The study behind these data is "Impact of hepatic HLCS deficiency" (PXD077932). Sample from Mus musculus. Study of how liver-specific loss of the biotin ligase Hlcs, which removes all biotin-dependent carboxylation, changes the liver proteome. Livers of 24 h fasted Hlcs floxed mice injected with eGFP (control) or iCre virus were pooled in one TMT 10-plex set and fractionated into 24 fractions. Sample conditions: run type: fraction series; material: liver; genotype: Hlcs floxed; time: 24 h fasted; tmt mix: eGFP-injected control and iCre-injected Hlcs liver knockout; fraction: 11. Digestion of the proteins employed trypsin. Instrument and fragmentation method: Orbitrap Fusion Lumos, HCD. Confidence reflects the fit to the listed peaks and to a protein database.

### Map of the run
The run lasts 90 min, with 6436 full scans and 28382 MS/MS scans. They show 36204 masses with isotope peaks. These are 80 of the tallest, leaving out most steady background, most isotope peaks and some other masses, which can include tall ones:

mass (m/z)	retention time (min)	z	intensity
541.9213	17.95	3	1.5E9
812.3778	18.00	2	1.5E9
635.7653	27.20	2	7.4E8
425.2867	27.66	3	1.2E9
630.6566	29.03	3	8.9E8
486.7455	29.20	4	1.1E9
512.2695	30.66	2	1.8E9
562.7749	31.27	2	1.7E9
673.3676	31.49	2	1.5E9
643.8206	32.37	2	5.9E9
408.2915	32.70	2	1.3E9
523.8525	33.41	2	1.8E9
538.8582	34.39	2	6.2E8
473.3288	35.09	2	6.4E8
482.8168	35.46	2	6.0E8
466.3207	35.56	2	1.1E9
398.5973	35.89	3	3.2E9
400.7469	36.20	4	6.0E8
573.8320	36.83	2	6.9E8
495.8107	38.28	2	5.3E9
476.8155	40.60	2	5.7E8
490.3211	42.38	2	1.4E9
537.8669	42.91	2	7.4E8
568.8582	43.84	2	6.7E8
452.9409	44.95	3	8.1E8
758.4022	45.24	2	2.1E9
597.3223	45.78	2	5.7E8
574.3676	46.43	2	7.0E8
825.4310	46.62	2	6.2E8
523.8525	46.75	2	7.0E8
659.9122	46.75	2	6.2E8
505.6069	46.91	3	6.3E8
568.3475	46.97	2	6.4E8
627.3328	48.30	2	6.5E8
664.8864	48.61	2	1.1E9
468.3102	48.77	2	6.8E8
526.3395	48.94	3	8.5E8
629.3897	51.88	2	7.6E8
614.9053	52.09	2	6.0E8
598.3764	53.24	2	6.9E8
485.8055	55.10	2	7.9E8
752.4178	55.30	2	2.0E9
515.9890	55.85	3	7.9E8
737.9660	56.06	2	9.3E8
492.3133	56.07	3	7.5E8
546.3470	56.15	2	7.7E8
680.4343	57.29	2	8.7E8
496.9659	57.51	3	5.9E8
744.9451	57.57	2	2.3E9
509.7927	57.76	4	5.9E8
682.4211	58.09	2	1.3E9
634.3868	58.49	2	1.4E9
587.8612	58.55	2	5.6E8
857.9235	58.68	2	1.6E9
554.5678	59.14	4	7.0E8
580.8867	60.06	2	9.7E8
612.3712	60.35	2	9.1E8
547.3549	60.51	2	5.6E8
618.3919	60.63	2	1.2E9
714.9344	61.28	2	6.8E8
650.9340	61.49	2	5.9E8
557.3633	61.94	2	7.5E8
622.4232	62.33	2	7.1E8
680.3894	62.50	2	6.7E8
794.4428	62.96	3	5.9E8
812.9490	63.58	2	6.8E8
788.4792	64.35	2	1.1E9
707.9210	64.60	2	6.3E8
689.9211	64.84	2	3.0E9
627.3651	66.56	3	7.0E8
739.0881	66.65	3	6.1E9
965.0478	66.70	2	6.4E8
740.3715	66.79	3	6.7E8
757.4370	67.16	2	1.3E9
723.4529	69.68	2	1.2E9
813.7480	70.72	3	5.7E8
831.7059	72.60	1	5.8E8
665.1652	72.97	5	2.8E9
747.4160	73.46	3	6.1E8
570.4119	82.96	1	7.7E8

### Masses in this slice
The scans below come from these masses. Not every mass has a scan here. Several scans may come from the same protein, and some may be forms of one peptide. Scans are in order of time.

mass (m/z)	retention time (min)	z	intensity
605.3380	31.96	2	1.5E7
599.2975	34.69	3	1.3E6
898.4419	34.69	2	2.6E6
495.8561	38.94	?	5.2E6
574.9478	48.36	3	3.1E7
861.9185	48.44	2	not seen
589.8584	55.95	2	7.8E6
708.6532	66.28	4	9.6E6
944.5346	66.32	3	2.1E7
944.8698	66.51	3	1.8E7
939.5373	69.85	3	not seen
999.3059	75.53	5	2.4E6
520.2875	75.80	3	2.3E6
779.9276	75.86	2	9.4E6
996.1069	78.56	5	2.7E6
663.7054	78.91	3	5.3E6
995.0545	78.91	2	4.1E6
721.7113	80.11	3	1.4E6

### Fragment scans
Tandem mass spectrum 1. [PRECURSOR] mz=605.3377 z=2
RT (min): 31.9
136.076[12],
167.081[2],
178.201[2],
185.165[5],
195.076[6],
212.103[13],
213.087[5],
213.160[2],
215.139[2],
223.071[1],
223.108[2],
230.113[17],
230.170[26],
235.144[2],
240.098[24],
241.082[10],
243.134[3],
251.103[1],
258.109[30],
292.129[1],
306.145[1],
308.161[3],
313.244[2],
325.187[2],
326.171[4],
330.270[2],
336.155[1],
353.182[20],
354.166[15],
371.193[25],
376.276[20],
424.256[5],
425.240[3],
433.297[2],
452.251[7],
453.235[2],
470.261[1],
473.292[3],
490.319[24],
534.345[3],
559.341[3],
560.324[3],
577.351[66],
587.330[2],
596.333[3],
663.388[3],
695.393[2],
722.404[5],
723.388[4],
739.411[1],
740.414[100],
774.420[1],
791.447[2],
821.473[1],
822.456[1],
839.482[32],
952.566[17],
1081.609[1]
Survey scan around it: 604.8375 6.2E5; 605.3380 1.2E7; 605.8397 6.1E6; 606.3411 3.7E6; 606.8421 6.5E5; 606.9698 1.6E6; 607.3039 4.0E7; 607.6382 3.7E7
Proposed peptide: QELVYSNK[TMT6plex], probability 99%
Explained peaks:
740.414: y(4)
577.351: y(3)
839.482: y(5)
258.109: b(2)
230.170: intact tag
371.193: b(3)
490.319: y(2)
240.098: b(2)-H2O
353.182: b(3)-H2O
376.276: y(1)
952.566: y(6)
230.113: a(2)
354.166: b(3)-NH3
136.076: Y immonium
241.082: b(2)-NH3
452.251: b(4)-H2O
185.165: int. LV-CO
722.404: y(4)-H2O
723.388: y(4)-NH3
473.292: y(2)-NH3
596.333: parent-H2O(2+)
559.341: y(3)-H2O
560.324: y(3)-NH3
243.134: int. EL
213.160: int. LV
215.139: int. EL-CO
223.108: int. YS-CO
453.235: b(4)-NH3
1081.609: y(7)
821.473: y(5)-H2O
822.456: y(5)-NH3
470.261: b(4)
251.103: int. YS

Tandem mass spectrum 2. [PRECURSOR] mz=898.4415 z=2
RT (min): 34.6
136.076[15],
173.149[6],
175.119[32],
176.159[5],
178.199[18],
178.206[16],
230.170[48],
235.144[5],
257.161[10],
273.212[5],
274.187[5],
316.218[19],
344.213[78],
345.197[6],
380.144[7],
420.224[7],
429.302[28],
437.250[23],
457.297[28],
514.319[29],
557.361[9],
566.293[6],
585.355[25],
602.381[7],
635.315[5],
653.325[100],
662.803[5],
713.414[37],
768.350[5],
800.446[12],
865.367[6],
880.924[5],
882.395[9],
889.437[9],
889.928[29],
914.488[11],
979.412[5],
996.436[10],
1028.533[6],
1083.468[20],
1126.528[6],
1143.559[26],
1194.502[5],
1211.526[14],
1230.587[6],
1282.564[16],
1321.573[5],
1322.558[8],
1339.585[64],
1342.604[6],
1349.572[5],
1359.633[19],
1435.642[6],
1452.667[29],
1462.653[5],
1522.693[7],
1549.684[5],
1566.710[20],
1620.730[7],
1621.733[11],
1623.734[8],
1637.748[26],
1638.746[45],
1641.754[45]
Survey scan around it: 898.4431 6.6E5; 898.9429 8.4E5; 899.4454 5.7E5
Proposed peptide: [TMT6plex]-NIGAQSNNDSEYVR, probability 99%
Explained peaks:
653.325: y(5)
344.213: b(1)
1339.585: y(12)
230.170: intact tag
713.414: b(5)
175.119: y(1)
514.319: b(3)
1452.667: y(13)
889.928: parent-NH3(2+)
457.297: b(2)
429.302: a(2)
1143.559: b(9)
585.355: b(4)
437.250: y(3)
1083.468: y(9)
1359.633: b(11)
316.218: a(1)
1282.564: y(11)
136.076: Y immonium
1211.526: y(10)
800.446: b(6)
914.488: b(7)
996.436: y(8)
257.161: y(2)-NH3
889.437: parent-H2O(2+)
882.395: y(7)
557.361: a(4)
1322.558: y(12)-NH3
380.144: int. SEY
1522.693: b(12)
420.224: y(3)-NH3
1028.533: b(8)
1435.642: y(13)-NH3
1230.587: b(10)
865.367: y(7)-NH3
1126.528: b(9)-NH3
566.293: y(4)
1342.604: b(11)-NH3
274.187: y(2)
1194.502: y(10)-NH3
768.350: y(6)
979.412: y(8)-NH3
635.315: y(5)-H2O
1321.573: y(12)-H2O

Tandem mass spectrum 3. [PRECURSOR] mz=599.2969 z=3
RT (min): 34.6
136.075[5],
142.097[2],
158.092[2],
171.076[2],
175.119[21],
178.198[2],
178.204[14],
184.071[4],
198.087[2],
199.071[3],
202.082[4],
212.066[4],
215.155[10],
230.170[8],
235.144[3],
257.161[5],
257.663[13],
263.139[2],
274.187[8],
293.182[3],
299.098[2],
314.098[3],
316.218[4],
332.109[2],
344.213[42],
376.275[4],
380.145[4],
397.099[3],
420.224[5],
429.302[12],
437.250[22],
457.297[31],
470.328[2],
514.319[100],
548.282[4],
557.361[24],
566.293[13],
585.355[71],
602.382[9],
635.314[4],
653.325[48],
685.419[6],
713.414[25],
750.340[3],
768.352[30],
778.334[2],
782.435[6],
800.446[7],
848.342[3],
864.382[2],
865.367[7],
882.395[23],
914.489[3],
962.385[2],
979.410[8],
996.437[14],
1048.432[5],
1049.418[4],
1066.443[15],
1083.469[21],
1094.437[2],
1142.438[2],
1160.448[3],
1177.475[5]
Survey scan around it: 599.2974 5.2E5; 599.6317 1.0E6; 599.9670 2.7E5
The same neutral mass as scan 2, in a different charge state and at about the same time. The peaks in common include scan 2's y(2), y(3), y(4), y(5), y(6), y(7), y(8) and y(9).
Proposed peptide: [TMT6plex]-NIGAQSNNDSEYVR, probability 99%
Explained peaks:
514.319: b(3)
585.355: b(4)
653.325: y(5)
344.213: b(1)
457.297: b(2)
768.352: y(6)
713.414: b(5)
557.361: a(4)
882.395: y(7)
437.250: y(3)
1083.469: y(9)
175.119: y(1)
1066.443: y(9)-NH3
996.437: y(8)
566.293: y(4)
429.302: a(2)
230.170: intact tag
979.410: y(8)-NH3
274.187: y(2)
865.367: y(7)-NH3
800.446: b(6)
782.435: b(6)-H2O
685.419: a(5)
136.075: Y immonium
420.224: y(3)-NH3
257.161: y(2)-NH3
548.282: y(4)-H2O
202.082: int. SN
316.218: a(1)
380.145: int. SEY
635.314: y(5)-H2O
184.071: int. SN-H2O
750.340: y(6)-H2O
235.144: int. YV-CO
914.489: b(7)
314.098: int. DSE-H2O
332.109: int. DSE
158.092: y(1)-NH3
864.382: y(7)-H2O
263.139: int. YV

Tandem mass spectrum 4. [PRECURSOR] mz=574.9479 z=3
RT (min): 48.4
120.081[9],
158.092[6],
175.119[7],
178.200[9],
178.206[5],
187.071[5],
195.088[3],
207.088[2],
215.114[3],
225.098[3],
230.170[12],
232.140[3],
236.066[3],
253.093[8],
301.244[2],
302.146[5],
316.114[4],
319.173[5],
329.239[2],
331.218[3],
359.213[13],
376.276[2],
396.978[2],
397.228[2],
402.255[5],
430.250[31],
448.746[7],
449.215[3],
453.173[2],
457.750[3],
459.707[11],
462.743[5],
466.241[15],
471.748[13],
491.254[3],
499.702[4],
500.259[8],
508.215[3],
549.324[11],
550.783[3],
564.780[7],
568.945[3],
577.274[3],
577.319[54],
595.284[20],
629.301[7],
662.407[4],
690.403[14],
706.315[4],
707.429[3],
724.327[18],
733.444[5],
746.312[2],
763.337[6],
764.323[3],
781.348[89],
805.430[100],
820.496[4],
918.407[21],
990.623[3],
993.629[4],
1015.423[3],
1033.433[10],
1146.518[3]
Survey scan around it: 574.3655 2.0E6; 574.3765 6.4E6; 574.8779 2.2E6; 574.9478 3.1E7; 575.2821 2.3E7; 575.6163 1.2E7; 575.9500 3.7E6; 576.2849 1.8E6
Proposed peptide: [TMT6plex]-EAFIDHGEEFSGR, probability 99%
Explained peaks:
805.430: b(5)
781.348: y(7)
577.319: b(3)
430.250: b(2)
918.407: y(8)
595.284: y(5)
724.327: y(6)
466.241: y(4)
690.403: b(4)
359.213: b(1)
471.748: b(6)(2+)
230.170: intact tag
549.324: a(3)
459.707: y(8)(2+)
1033.433: y(9)
120.081: F immonium
500.259: b(7)(2+)
253.093: int. DH
564.780: b(8)(2+)
629.301: b(9)(2+)
175.119: y(1)
763.337: y(7)-H2O
158.092: y(1)-NH3
319.173: y(3)
402.255: a(2)
462.743: b(6)-H2O(2+)
187.071: int. GE
302.146: y(3)-NH3
316.114: int. GEE
706.315: y(6)-H2O
662.407: a(4)
225.098: int. DH-CO
331.218: a(1)
215.114: y(2)-NH3
491.254: b(7)-H2O(2+)
568.945: parent-H2O(3+)
577.274: y(5)-H2O
764.323: y(7)-NH3
449.215: y(4)-NH3
508.215: y(9)-H2O(2+)
195.088: int. HG
232.140: y(2)
1146.518: y(10)
1015.423: y(9)-H2O
453.173: int. HGEE

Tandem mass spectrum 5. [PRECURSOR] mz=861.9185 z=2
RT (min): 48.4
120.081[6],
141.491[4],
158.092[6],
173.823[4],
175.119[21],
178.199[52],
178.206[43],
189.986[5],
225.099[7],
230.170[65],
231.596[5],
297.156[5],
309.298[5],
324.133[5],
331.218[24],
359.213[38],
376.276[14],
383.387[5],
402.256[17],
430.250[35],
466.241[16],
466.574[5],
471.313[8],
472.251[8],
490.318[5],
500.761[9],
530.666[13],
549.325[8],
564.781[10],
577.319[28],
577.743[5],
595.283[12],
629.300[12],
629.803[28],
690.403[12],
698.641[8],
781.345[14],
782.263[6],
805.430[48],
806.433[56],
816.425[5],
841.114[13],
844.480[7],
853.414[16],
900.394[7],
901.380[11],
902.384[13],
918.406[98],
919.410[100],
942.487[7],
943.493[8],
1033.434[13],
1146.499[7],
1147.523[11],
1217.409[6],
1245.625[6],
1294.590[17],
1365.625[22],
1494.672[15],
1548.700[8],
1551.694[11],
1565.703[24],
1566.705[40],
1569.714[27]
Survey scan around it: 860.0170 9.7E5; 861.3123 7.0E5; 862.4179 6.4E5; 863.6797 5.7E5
The same neutral mass as scan 4, in a different charge state and at about the same time. The peaks in common include scan 4's b(8)(2+), b(9)(2+), y(1), y(4), y(5), y(7), y(8) and y(9).
Proposed peptide: [TMT6plex]-EAFIDHGEEFSGR, probability 99%
Explained peaks:
919.410: y(8) isotope
918.406: y(8)
230.170: intact tag
805.430: b(5)
359.213: b(1)
430.250: b(2)
577.319: b(3)
331.218: a(1)
175.119: y(1)
402.256: a(2)
466.241: y(4)
781.345: y(7)
1033.434: y(9)
629.300: b(9)(2+)
595.283: y(5)
690.403: b(4)
901.380: y(8)-NH3
564.781: b(8)(2+)
549.325: a(3)
900.394: y(8)-H2O
942.487: b(6)
158.092: y(1)-NH3
120.081: F immonium
324.133: int. HGE

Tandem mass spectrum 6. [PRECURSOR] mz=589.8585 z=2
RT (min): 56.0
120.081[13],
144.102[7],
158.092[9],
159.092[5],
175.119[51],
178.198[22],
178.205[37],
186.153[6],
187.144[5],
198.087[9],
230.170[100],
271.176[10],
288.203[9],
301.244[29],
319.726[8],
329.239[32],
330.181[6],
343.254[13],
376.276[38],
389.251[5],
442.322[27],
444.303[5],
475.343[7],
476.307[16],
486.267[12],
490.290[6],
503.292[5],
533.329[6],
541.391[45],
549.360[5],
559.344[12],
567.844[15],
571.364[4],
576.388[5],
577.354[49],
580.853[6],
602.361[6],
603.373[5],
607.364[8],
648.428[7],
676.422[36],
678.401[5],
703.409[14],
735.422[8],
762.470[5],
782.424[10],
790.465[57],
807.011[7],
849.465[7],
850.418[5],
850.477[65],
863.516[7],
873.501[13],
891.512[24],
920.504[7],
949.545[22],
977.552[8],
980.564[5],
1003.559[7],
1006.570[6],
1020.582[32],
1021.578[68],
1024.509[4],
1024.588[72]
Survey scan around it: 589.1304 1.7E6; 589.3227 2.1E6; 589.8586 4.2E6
Proposed peptide: [TMT6plex]-VFTVNTLR, probability 99%
Explained peaks:
230.170: intact tag
850.477: y(7)
790.465: b(5)
175.119: y(1)
577.354: b(3)
676.422: b(4)
329.239: b(1)
301.244: a(1)
891.512: b(6)
476.307: b(2)
703.409: y(6)
120.081: F immonium
873.501: b(6)-H2O
559.344: b(3)-H2O
486.267: y(4)-NH3
271.176: y(2)-NH3
288.203: y(2)
158.092: y(1)-NH3
863.516: a(6)
648.428: a(4)
580.853: parent-H2O(2+)
602.361: y(5)
389.251: y(3)
549.360: a(3)
762.470: a(5)
503.292: y(4)

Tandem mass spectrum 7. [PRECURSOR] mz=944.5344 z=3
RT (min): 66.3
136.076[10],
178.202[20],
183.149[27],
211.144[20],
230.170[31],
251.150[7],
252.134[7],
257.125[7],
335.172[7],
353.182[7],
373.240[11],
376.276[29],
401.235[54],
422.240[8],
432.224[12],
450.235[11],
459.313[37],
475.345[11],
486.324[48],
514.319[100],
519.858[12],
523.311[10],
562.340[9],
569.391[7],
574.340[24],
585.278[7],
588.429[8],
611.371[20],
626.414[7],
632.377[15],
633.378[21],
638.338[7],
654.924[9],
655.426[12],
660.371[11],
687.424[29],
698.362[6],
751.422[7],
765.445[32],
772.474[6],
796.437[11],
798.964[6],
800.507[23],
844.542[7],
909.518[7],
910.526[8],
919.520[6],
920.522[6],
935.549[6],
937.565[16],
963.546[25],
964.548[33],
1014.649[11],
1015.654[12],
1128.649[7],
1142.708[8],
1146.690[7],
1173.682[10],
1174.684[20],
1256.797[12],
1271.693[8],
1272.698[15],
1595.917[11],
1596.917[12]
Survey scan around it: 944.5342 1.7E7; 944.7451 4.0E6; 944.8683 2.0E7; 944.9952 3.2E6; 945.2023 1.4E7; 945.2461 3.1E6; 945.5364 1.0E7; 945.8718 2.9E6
Proposed peptide: [TMT6plex]-GNLPPGPTPLPIIGNYHLIDM[Oxidation]K[TMT6plex], probability 90%
Explained peaks:
514.319: b(3)
401.235: b(2)
486.324: a(3)
459.313: y(2)-CH4SO
765.445: b(6)
230.170: intact tag
376.276: y(1)
687.424: y(4)-CH4SO
963.546: b(8)
574.340: y(3)-CH4SO
800.507: y(5)-CH4SO
611.371: b(4)
937.565: y(6)-CH4SO
450.235: int. PPGPT
373.240: a(2)
1173.682: b(10)
136.076: Y immonium
523.311: y(2)
1271.693: y(9)-CH4SO
422.240: int. NLPP
751.422: y(4)
638.338: y(3)
252.134: int. PPG
353.182: int. PGPT
935.549: a(8)

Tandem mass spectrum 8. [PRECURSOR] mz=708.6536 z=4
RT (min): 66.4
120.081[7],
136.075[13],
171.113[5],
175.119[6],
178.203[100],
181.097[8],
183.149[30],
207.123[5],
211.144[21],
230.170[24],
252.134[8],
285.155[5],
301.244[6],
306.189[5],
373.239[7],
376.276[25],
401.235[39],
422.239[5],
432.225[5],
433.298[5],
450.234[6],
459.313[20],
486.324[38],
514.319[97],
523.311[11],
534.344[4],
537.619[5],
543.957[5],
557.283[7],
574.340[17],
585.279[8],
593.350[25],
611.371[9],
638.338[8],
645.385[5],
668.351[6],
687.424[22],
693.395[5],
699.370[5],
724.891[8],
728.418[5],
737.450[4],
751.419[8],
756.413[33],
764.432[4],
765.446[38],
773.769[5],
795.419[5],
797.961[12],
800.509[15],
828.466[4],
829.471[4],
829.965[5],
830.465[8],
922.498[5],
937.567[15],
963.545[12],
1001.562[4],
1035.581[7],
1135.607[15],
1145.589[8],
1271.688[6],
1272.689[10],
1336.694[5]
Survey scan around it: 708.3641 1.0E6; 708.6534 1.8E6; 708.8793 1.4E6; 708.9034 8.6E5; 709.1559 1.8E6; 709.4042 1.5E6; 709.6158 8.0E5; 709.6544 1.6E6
The same neutral mass as scan 7, in a different charge state and at about the same time. The peaks in common include scan 7's b(3), b(4), b(6), b(8), y(1), y(2), y(3) and y(4).
Proposed peptide: [TMT6plex]-GNLPPGPTPLPIIGNYHLIDM[Oxidation]K[TMT6plex], probability 99%
Explained peaks:
514.319: b(3)
401.235: b(2)
486.324: a(3)
765.446: b(6)
183.149: int. LP-CO
376.276: y(1)
230.170: intact tag
687.424: y(4)-CH4SO
211.144: int. LP
459.313: y(2)-CH4SO
574.340: y(3)-CH4SO
937.567: y(6)-CH4SO
800.509: y(5)-CH4SO
136.075: Y immonium
963.545: b(8)
797.961: y(12)-CH4SO(2+)
523.311: y(2)
611.371: b(4)
751.419: y(4)
724.891: y(10)(2+)
830.465: y(12)(2+) isotope
638.338: y(3)
252.134: int. PPG
373.239: a(2)
450.234: int. PPGPT
668.351: y(9)(2+)
1271.688: y(9)-CH4SO
829.965: y(12)(2+)
171.113: int. IG
422.239: int. NLPP
285.155: int. IGN
1001.562: y(6)
737.450: a(6)

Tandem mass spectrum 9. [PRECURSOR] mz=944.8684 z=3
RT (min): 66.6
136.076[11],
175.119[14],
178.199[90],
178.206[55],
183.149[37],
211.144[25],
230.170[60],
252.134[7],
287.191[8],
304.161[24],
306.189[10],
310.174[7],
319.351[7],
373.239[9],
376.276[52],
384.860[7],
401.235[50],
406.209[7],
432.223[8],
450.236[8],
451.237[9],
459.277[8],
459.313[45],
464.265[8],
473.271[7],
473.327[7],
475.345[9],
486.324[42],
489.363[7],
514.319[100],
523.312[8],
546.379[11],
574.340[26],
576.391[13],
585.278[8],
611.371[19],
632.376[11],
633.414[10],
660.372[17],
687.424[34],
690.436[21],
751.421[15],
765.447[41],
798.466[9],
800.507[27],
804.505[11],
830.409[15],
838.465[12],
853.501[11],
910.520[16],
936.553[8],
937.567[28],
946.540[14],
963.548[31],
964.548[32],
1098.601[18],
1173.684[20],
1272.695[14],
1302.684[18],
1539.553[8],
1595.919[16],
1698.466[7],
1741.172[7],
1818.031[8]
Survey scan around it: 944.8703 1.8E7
Proposed peptide: [TMT6plex]-GNLPPGPTPLPIIGNYHLIDM[Oxidation]K[TMT6plex] picked at isotope +1, probability 90%
Explained peaks:
514.319: b(3)
230.170: intact tag
376.276: y(1)
401.235: b(2)
459.313: y(2)-CH4SO
486.324: a(3)
765.447: b(6)
687.424: y(4)-CH4SO
964.548: b(8) isotope
963.548: b(8)
937.567: y(6)-CH4SO
800.507: y(5)-CH4SO
574.340: y(3)-CH4SO
1173.684: b(10)
611.371: b(4)
751.421: y(4)
136.076: Y immonium
373.239: a(2)
450.236: int. PPGPT
287.191: b(1)
523.312: y(2)
252.134: int. PPG

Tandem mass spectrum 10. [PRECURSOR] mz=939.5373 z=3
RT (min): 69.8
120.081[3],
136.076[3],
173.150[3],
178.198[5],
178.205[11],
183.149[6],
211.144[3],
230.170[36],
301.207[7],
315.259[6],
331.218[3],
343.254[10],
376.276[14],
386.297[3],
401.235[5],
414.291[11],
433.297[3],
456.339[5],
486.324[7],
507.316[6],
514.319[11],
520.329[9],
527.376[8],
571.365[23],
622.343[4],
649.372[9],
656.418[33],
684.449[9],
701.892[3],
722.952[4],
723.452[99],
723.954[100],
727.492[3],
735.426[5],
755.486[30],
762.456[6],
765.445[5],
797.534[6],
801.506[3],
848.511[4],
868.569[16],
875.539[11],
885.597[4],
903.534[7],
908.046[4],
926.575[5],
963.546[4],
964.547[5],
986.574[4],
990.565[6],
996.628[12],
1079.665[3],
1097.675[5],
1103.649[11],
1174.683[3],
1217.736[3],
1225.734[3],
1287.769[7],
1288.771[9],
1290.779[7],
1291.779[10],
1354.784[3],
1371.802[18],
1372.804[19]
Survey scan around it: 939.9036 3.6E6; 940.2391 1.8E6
Proposed peptide: [TMT6plex]-GNLPPGPTPLPIIGNYHLIDMK[TMT6plex] picked at isotope +1, probability 90%
Explained peaks:
230.170: intact tag
376.276: y(1)
514.319: b(3)
486.324: a(3)
507.316: y(2)
735.426: y(4)
765.445: b(6)
401.235: b(2)
964.547: b(8) isotope
963.546: b(8)
622.343: y(3)
848.511: y(5)
136.076: Y immonium

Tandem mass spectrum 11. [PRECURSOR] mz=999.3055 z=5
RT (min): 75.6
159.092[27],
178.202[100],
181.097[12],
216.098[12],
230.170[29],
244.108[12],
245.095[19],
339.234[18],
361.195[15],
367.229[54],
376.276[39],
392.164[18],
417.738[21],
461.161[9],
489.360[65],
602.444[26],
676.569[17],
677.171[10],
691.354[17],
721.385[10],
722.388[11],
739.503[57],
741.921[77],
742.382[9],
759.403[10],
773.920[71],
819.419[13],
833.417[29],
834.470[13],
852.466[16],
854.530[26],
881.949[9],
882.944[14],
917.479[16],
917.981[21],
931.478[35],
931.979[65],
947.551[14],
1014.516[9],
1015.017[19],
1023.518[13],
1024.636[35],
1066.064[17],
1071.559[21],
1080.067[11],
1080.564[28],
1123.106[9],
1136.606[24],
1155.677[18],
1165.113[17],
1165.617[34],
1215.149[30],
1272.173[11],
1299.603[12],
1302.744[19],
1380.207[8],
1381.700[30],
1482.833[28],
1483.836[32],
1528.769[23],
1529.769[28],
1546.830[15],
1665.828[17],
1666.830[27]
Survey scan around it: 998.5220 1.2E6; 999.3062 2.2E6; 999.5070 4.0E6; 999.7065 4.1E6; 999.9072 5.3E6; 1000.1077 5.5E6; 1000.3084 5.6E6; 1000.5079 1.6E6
Proposed peptide: [TMT6plex]-HPQELLTSMDFHPVPSIIGVNTDEC[Carbamidomethyl]GWGVPM[Oxidation]FMGLDHIIK[TMT6plex], probability 98%
Explained peaks:
741.921: y(11)-CH4SO(2+)
773.920: y(11)(2+)
931.979: b(14)(2+) isotope
489.360: y(2)
739.503: y(4)
367.229: b(1)
376.276: y(1)
1024.636: y(7)
931.478: b(14)(2+)
1165.617: b(19)(2+) isotope
1483.836: y(11)-CH4SO isotope
1381.700: b(10)
230.170: intact tag
833.417: b(12)(2+)
1529.769: b(11) isotope
1482.833: y(11)-CH4SO
159.092: W immonium
1666.830: b(12) isotope
854.530: y(5)
602.444: y(3)
1136.606: b(18)(2+)
1528.769: b(11)
417.738: b(5)(2+)
1071.559: b(17)-NH3(2+)
1015.017: b(16)-H2O(2+) isotope
245.095: int. PM[Oxidation]
1302.744: y(9)
1155.677: y(8)
392.164: int. PM[Oxidation]F
339.234: a(1)
1165.113: b(19)(2+)
691.354: b(10)(2+)
1665.828: b(12)
361.195: b(4)(2+)
1546.830: y(11)
947.551: b(6)
834.470: b(5)
1023.518: b(16)(2+)
216.098: int. NT
244.108: int. GW
1080.067: b(17)(2+)
721.385: b(4)
461.161: int. C[Carbamidomethyl]GWG
881.949: b(13)(2+)
1014.516: b(16)-H2O(2+)

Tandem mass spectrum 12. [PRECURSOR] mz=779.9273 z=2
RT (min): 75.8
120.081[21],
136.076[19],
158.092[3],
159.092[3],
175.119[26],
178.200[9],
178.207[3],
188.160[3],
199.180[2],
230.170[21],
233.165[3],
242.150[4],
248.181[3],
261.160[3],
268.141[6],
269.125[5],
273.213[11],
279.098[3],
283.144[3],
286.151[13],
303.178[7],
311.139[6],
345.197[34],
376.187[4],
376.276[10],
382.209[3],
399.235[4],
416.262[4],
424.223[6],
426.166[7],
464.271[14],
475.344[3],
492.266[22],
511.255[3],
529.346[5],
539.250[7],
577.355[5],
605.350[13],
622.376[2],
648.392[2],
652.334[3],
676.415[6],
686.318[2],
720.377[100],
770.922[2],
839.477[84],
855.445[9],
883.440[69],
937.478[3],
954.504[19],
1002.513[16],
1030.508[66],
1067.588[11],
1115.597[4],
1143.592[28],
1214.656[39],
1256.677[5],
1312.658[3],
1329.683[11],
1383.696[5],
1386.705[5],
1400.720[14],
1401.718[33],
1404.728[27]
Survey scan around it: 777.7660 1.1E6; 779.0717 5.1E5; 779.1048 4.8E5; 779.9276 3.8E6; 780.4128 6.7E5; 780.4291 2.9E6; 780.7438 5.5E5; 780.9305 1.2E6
Proposed peptide: [TMT6plex]-DFIDYFLIQR, probability 99%
Explained peaks:
720.377: b(4)
839.477: y(6)
883.440: b(5)
1030.508: b(6)
1214.656: y(9)
345.197: b(1)
1143.592: b(7)
175.119: y(1)
492.266: b(2)
230.170: intact tag
120.081: F immonium
136.076: Y immonium
954.504: y(7)
1002.513: a(6)
464.271: a(2)
605.350: b(3)
286.151: y(2)-NH3
1067.588: y(8)
855.445: a(5)
539.250: int. FIDY
426.166: int. DYF
303.178: y(2)
311.139: int. YF
424.223: int. YFL
676.415: y(5)
577.355: a(3)
1256.677: b(8)
529.346: y(4)
1115.597: a(7)
399.235: y(3)-NH3
416.262: y(3)
376.187: int. FID
242.150: int. IQ
261.160: int. FI
158.092: y(1)-NH3
233.165: int. FI-CO
283.144: int. YF-CO
937.478: y(7)-NH3
279.098: int. DY
770.922: parent-H2O(2+)

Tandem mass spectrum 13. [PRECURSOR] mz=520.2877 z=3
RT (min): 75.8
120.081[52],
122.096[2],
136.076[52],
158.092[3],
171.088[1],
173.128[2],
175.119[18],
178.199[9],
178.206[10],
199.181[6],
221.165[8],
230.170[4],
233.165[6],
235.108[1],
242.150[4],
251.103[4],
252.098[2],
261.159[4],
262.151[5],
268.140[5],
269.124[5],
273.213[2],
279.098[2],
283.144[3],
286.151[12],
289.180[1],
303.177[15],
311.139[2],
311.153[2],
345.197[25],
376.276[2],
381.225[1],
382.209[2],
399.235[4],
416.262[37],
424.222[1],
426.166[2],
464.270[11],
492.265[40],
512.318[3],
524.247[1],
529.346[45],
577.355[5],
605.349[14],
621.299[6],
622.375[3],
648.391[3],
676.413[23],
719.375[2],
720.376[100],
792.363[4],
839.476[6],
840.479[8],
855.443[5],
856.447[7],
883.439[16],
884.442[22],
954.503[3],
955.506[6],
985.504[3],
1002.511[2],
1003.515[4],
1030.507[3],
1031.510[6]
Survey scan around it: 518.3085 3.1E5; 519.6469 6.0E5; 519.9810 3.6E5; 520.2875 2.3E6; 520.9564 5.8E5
Same neutral mass as scan 12, in a different charge state and at about the same time. Shared peaks include scan 12's b(6), y(1), y(2), y(3), y(4), y(5), y(6) and y(7).
Proposed peptide: [TMT6plex]-DFIDYFLIQR, probability 99%
Explained peaks:
720.376: b(4)
136.076: Y immonium
120.081: F immonium
529.346: y(4)
492.265: b(2)
416.262: y(3)
345.197: b(1)
676.413: y(5)
175.119: y(1)
883.439: b(5)
303.177: y(2)
605.349: b(3)
286.151: y(2)-NH3
464.270: a(2)
233.165: int. FI-CO
839.476: y(6)
855.443: a(5)
577.355: a(3)
251.103: int. DY-CO
230.170: intact tag
242.150: int. IQ
261.159: int. FI
399.235: y(3)-NH3
283.144: int. YF-CO
954.503: y(7)
1030.507: b(6)
512.318: y(4)-NH3
158.092: y(1)-NH3
311.139: int. YF
1002.511: a(6)
426.166: int. DYF
279.098: int. DY
424.222: int. YFL

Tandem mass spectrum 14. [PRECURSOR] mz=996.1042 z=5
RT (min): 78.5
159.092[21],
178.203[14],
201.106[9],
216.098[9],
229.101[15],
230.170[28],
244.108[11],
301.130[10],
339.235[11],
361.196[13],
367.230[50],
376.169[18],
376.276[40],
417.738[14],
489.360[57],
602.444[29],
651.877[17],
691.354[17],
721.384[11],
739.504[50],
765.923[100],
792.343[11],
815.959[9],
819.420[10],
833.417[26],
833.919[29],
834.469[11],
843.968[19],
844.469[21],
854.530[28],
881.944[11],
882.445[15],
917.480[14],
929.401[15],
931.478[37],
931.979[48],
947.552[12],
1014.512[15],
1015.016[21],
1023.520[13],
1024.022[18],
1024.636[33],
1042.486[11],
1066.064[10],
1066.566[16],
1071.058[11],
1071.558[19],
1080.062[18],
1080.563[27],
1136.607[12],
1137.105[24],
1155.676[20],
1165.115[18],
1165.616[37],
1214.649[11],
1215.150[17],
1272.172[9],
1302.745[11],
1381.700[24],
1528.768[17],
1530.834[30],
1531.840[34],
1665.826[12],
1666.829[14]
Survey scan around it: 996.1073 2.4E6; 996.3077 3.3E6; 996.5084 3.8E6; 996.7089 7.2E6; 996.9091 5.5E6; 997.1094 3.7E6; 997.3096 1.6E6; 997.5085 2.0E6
Against scan 11, the neutral mass is about 16.01 Da lighter. The peaks in common include scan 11's y(1), y(2), y(3), y(4), y(5), y(7), y(8) and y(9). Moved by the same mass, divided by the ion's charge: scan 11's y(11) to 1530.834, y(11)(2+) to 765.923.
Proposed peptide: [TMT6plex]-HPQELLTSMDFHPVPSIIGVNTDEC[Carbamidomethyl]GWGVPMFMGLDHIIK[TMT6plex], probability 99%
Explained peaks:
765.923: y(11)(2+)
489.360: y(2)
739.504: y(4)
367.230: b(1)
931.979: b(14)(2+) isotope
376.276: y(1)
931.478: b(14)(2+)
1165.616: b(19)(2+) isotope
1531.840: y(11) isotope
1024.636: y(7)
1530.834: y(11)
602.444: y(3)
833.919: b(12)(2+) isotope
230.170: intact tag
854.530: y(5)
1080.563: b(17)(2+) isotope
833.417: b(12)(2+)
1381.700: b(10)
1137.105: b(18)(2+) isotope
844.469: y(13)(2+) isotope
159.092: W immonium
1015.016: b(16)-NH3(2+)
1155.676: y(8)
1071.558: b(17)-NH3(2+)
843.968: y(13)(2+)
376.169: int. PMF
1024.022: b(16)(2+) isotope
1080.062: b(17)(2+)
1165.115: b(19)(2+)
691.354: b(10)(2+)
1215.150: b(20)(2+) isotope
1528.768: b(11)
651.877: y(9)(2+)
229.101: int. PM
882.445: b(13)(2+) isotope
1014.512: b(16)-H2O(2+)
1666.829: b(12) isotope
417.738: b(5)(2+)
361.196: b(4)(2+)
1023.520: b(16)(2+)
1665.826: b(12)
1136.607: b(18)(2+)
947.552: b(6)
881.944: b(13)(2+)
721.384: b(4)
1302.745: y(9)
1071.058: b(17)-H2O(2+)
244.108: int. GW
834.469: b(5)
339.235: a(1)
1214.649: b(20)(2+)
301.130: int. GWG
201.106: int. PM-CO
216.098: int. NT

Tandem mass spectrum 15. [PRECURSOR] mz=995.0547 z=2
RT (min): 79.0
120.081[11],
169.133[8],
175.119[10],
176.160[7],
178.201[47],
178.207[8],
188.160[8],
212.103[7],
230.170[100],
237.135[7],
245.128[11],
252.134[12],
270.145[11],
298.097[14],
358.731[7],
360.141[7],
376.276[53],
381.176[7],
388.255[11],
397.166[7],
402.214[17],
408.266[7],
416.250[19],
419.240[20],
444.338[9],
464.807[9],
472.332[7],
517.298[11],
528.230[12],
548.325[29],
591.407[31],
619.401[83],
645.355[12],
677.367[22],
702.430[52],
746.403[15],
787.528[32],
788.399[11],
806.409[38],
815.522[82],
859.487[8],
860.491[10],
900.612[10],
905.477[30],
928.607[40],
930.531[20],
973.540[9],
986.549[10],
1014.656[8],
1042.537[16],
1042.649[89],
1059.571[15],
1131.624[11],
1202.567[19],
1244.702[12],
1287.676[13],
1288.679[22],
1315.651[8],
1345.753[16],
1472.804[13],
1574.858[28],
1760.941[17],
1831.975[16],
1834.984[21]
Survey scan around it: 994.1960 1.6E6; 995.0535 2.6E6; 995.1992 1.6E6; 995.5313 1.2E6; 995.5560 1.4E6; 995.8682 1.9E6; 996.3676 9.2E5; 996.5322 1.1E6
Proposed peptide: [TMT6plex]-WTQTLAELDLAVPFR, probability 99%
Explained peaks:
230.170: intact tag
702.430: y(6)
419.240: y(3)
930.531: b(6)
416.250: b(1)
402.214: y(3)-NH3
1042.537: b(7)-NH3
746.403: b(4)
1059.571: b(7)
1287.676: b(9)
1472.804: y(13)
645.355: b(3)
517.298: b(2)
388.255: a(1)
120.081: F immonium
986.549: parent-NH3(2+)
175.119: y(1)
859.487: b(5)

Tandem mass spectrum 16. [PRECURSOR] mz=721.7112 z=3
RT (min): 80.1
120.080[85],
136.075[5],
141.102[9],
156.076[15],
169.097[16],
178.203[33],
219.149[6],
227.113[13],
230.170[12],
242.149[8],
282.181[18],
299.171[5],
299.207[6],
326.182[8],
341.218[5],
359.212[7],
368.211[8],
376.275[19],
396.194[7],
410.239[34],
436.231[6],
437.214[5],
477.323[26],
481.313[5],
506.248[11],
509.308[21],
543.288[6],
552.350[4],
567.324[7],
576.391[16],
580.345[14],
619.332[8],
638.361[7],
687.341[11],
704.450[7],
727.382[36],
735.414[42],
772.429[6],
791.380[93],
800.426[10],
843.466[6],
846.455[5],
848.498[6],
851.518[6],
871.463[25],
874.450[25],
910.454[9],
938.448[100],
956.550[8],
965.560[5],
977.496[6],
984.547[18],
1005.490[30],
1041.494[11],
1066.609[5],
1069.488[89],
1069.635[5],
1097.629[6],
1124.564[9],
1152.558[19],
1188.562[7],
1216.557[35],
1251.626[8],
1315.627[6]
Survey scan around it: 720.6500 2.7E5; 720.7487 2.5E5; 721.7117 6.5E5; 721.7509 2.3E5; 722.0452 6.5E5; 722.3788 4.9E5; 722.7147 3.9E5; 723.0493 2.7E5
Proposed peptide: [TMT6plex]-EM[Oxidation]LGDFMFVIPALQVAH, probability 99%
Explained peaks:
938.448: b(6)
791.380: b(5)
1069.488: b(7)
120.080: F immonium
735.414: y(7)
727.382: b(5)-CH4SO
1216.557: b(8)
410.239: int. PALQ
1005.490: b(7)-CH4SO
874.450: b(6)-CH4SO
509.308: int. PALQV
1152.558: b(8)-CH4SO
282.181: int. IPA
169.097: int. PA
156.076: y(1)
580.345: int. PALQVA
227.113: y(2)
230.170: intact tag
506.248: b(2)
1041.494: a(7)
141.102: int. PA-CO
910.454: a(6)
1251.626: b(9)-CH4SO
619.332: b(3)
326.182: y(3)
368.211: y(7)(2+)
242.149: int. LQ
1188.562: a(8)
638.361: y(6)
567.324: y(5)
359.212: b(1)
1315.627: b(9)
436.231: y(4)-H2O
848.498: y(8)
299.171: int. QVA
437.214: y(4)-NH3
341.218: int. LQV

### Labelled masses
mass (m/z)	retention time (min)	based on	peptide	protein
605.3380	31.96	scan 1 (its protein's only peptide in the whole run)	QELVYSNK[TMT6plex]	Optn (rests on one peptide)
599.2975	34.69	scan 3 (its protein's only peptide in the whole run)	[TMT6plex]-NIGAQSNNDSEYVR	Cyp4v2 (rests on one peptide)
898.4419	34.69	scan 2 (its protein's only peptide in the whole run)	[TMT6plex]-NIGAQSNNDSEYVR	Cyp4v2 (rests on one peptide)
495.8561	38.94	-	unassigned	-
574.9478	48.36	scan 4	[TMT6plex]-EAFIDHGEEFSGR	a variant or close relative of Cyp2c40
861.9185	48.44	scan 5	[TMT6plex]-EAFIDHGEEFSGR	a variant or close relative of Cyp2c40
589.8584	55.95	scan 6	[TMT6plex]-VFTVNTLR	Cyp2c40
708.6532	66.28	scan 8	[TMT6plex]-GNLPPGPTPLPIIGNYHLIDM[Oxidation]K[TMT6plex]	Cyp2c40
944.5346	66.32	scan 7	[TMT6plex]-GNLPPGPTPLPIIGNYHLIDM[Oxidation]K[TMT6plex]	Cyp2c40
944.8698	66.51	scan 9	[TMT6plex]-GNLPPGPTPLPIIGNYHLIDM[Oxidation]K[TMT6plex] picked at isotope +1	Cyp2c40
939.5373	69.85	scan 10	[TMT6plex]-GNLPPGPTPLPIIGNYHLIDMK[TMT6plex] picked at isotope +1	Cyp2c40
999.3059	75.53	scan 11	[TMT6plex]-HPQELLTSMDFHPVPSIIGVNTDEC[Carbamidomethyl]GWGVPM[Oxidation]FMGLDHIIK[TMT6plex]	Ces2a
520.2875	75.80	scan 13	[TMT6plex]-DFIDYFLIQR	Cyp2c40
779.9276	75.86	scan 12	[TMT6plex]-DFIDYFLIQR	Cyp2c40
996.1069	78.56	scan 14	[TMT6plex]-HPQELLTSMDFHPVPSIIGVNTDEC[Carbamidomethyl]GWGVPMFMGLDHIIK[TMT6plex]	Ces2a
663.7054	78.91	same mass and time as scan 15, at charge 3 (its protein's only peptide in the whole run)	[TMT6plex]-WTQTLAELDLAVPFR	Nudc (rests on one peptide)
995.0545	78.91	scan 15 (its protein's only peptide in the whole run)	[TMT6plex]-WTQTLAELDLAVPFR	Nudc (rests on one peptide)
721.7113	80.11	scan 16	[TMT6plex]-EM[Oxidation]LGDFMFVIPALQVAH	Ces2a

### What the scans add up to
- Scans 4, 5, 6, 7, 8, 9, 10, 12 and 13: 4 peptides of Cytochrome P450 2C40 (Cyp2c40, P56657) or of its close relatives.
- Scans 11, 14 and 16: 2 peptides of Pyrethroid hydrolase Ces2a (Ces2a, Q8QZR3). These scans cover residues 321-360 and 408-424 of its 558 residues.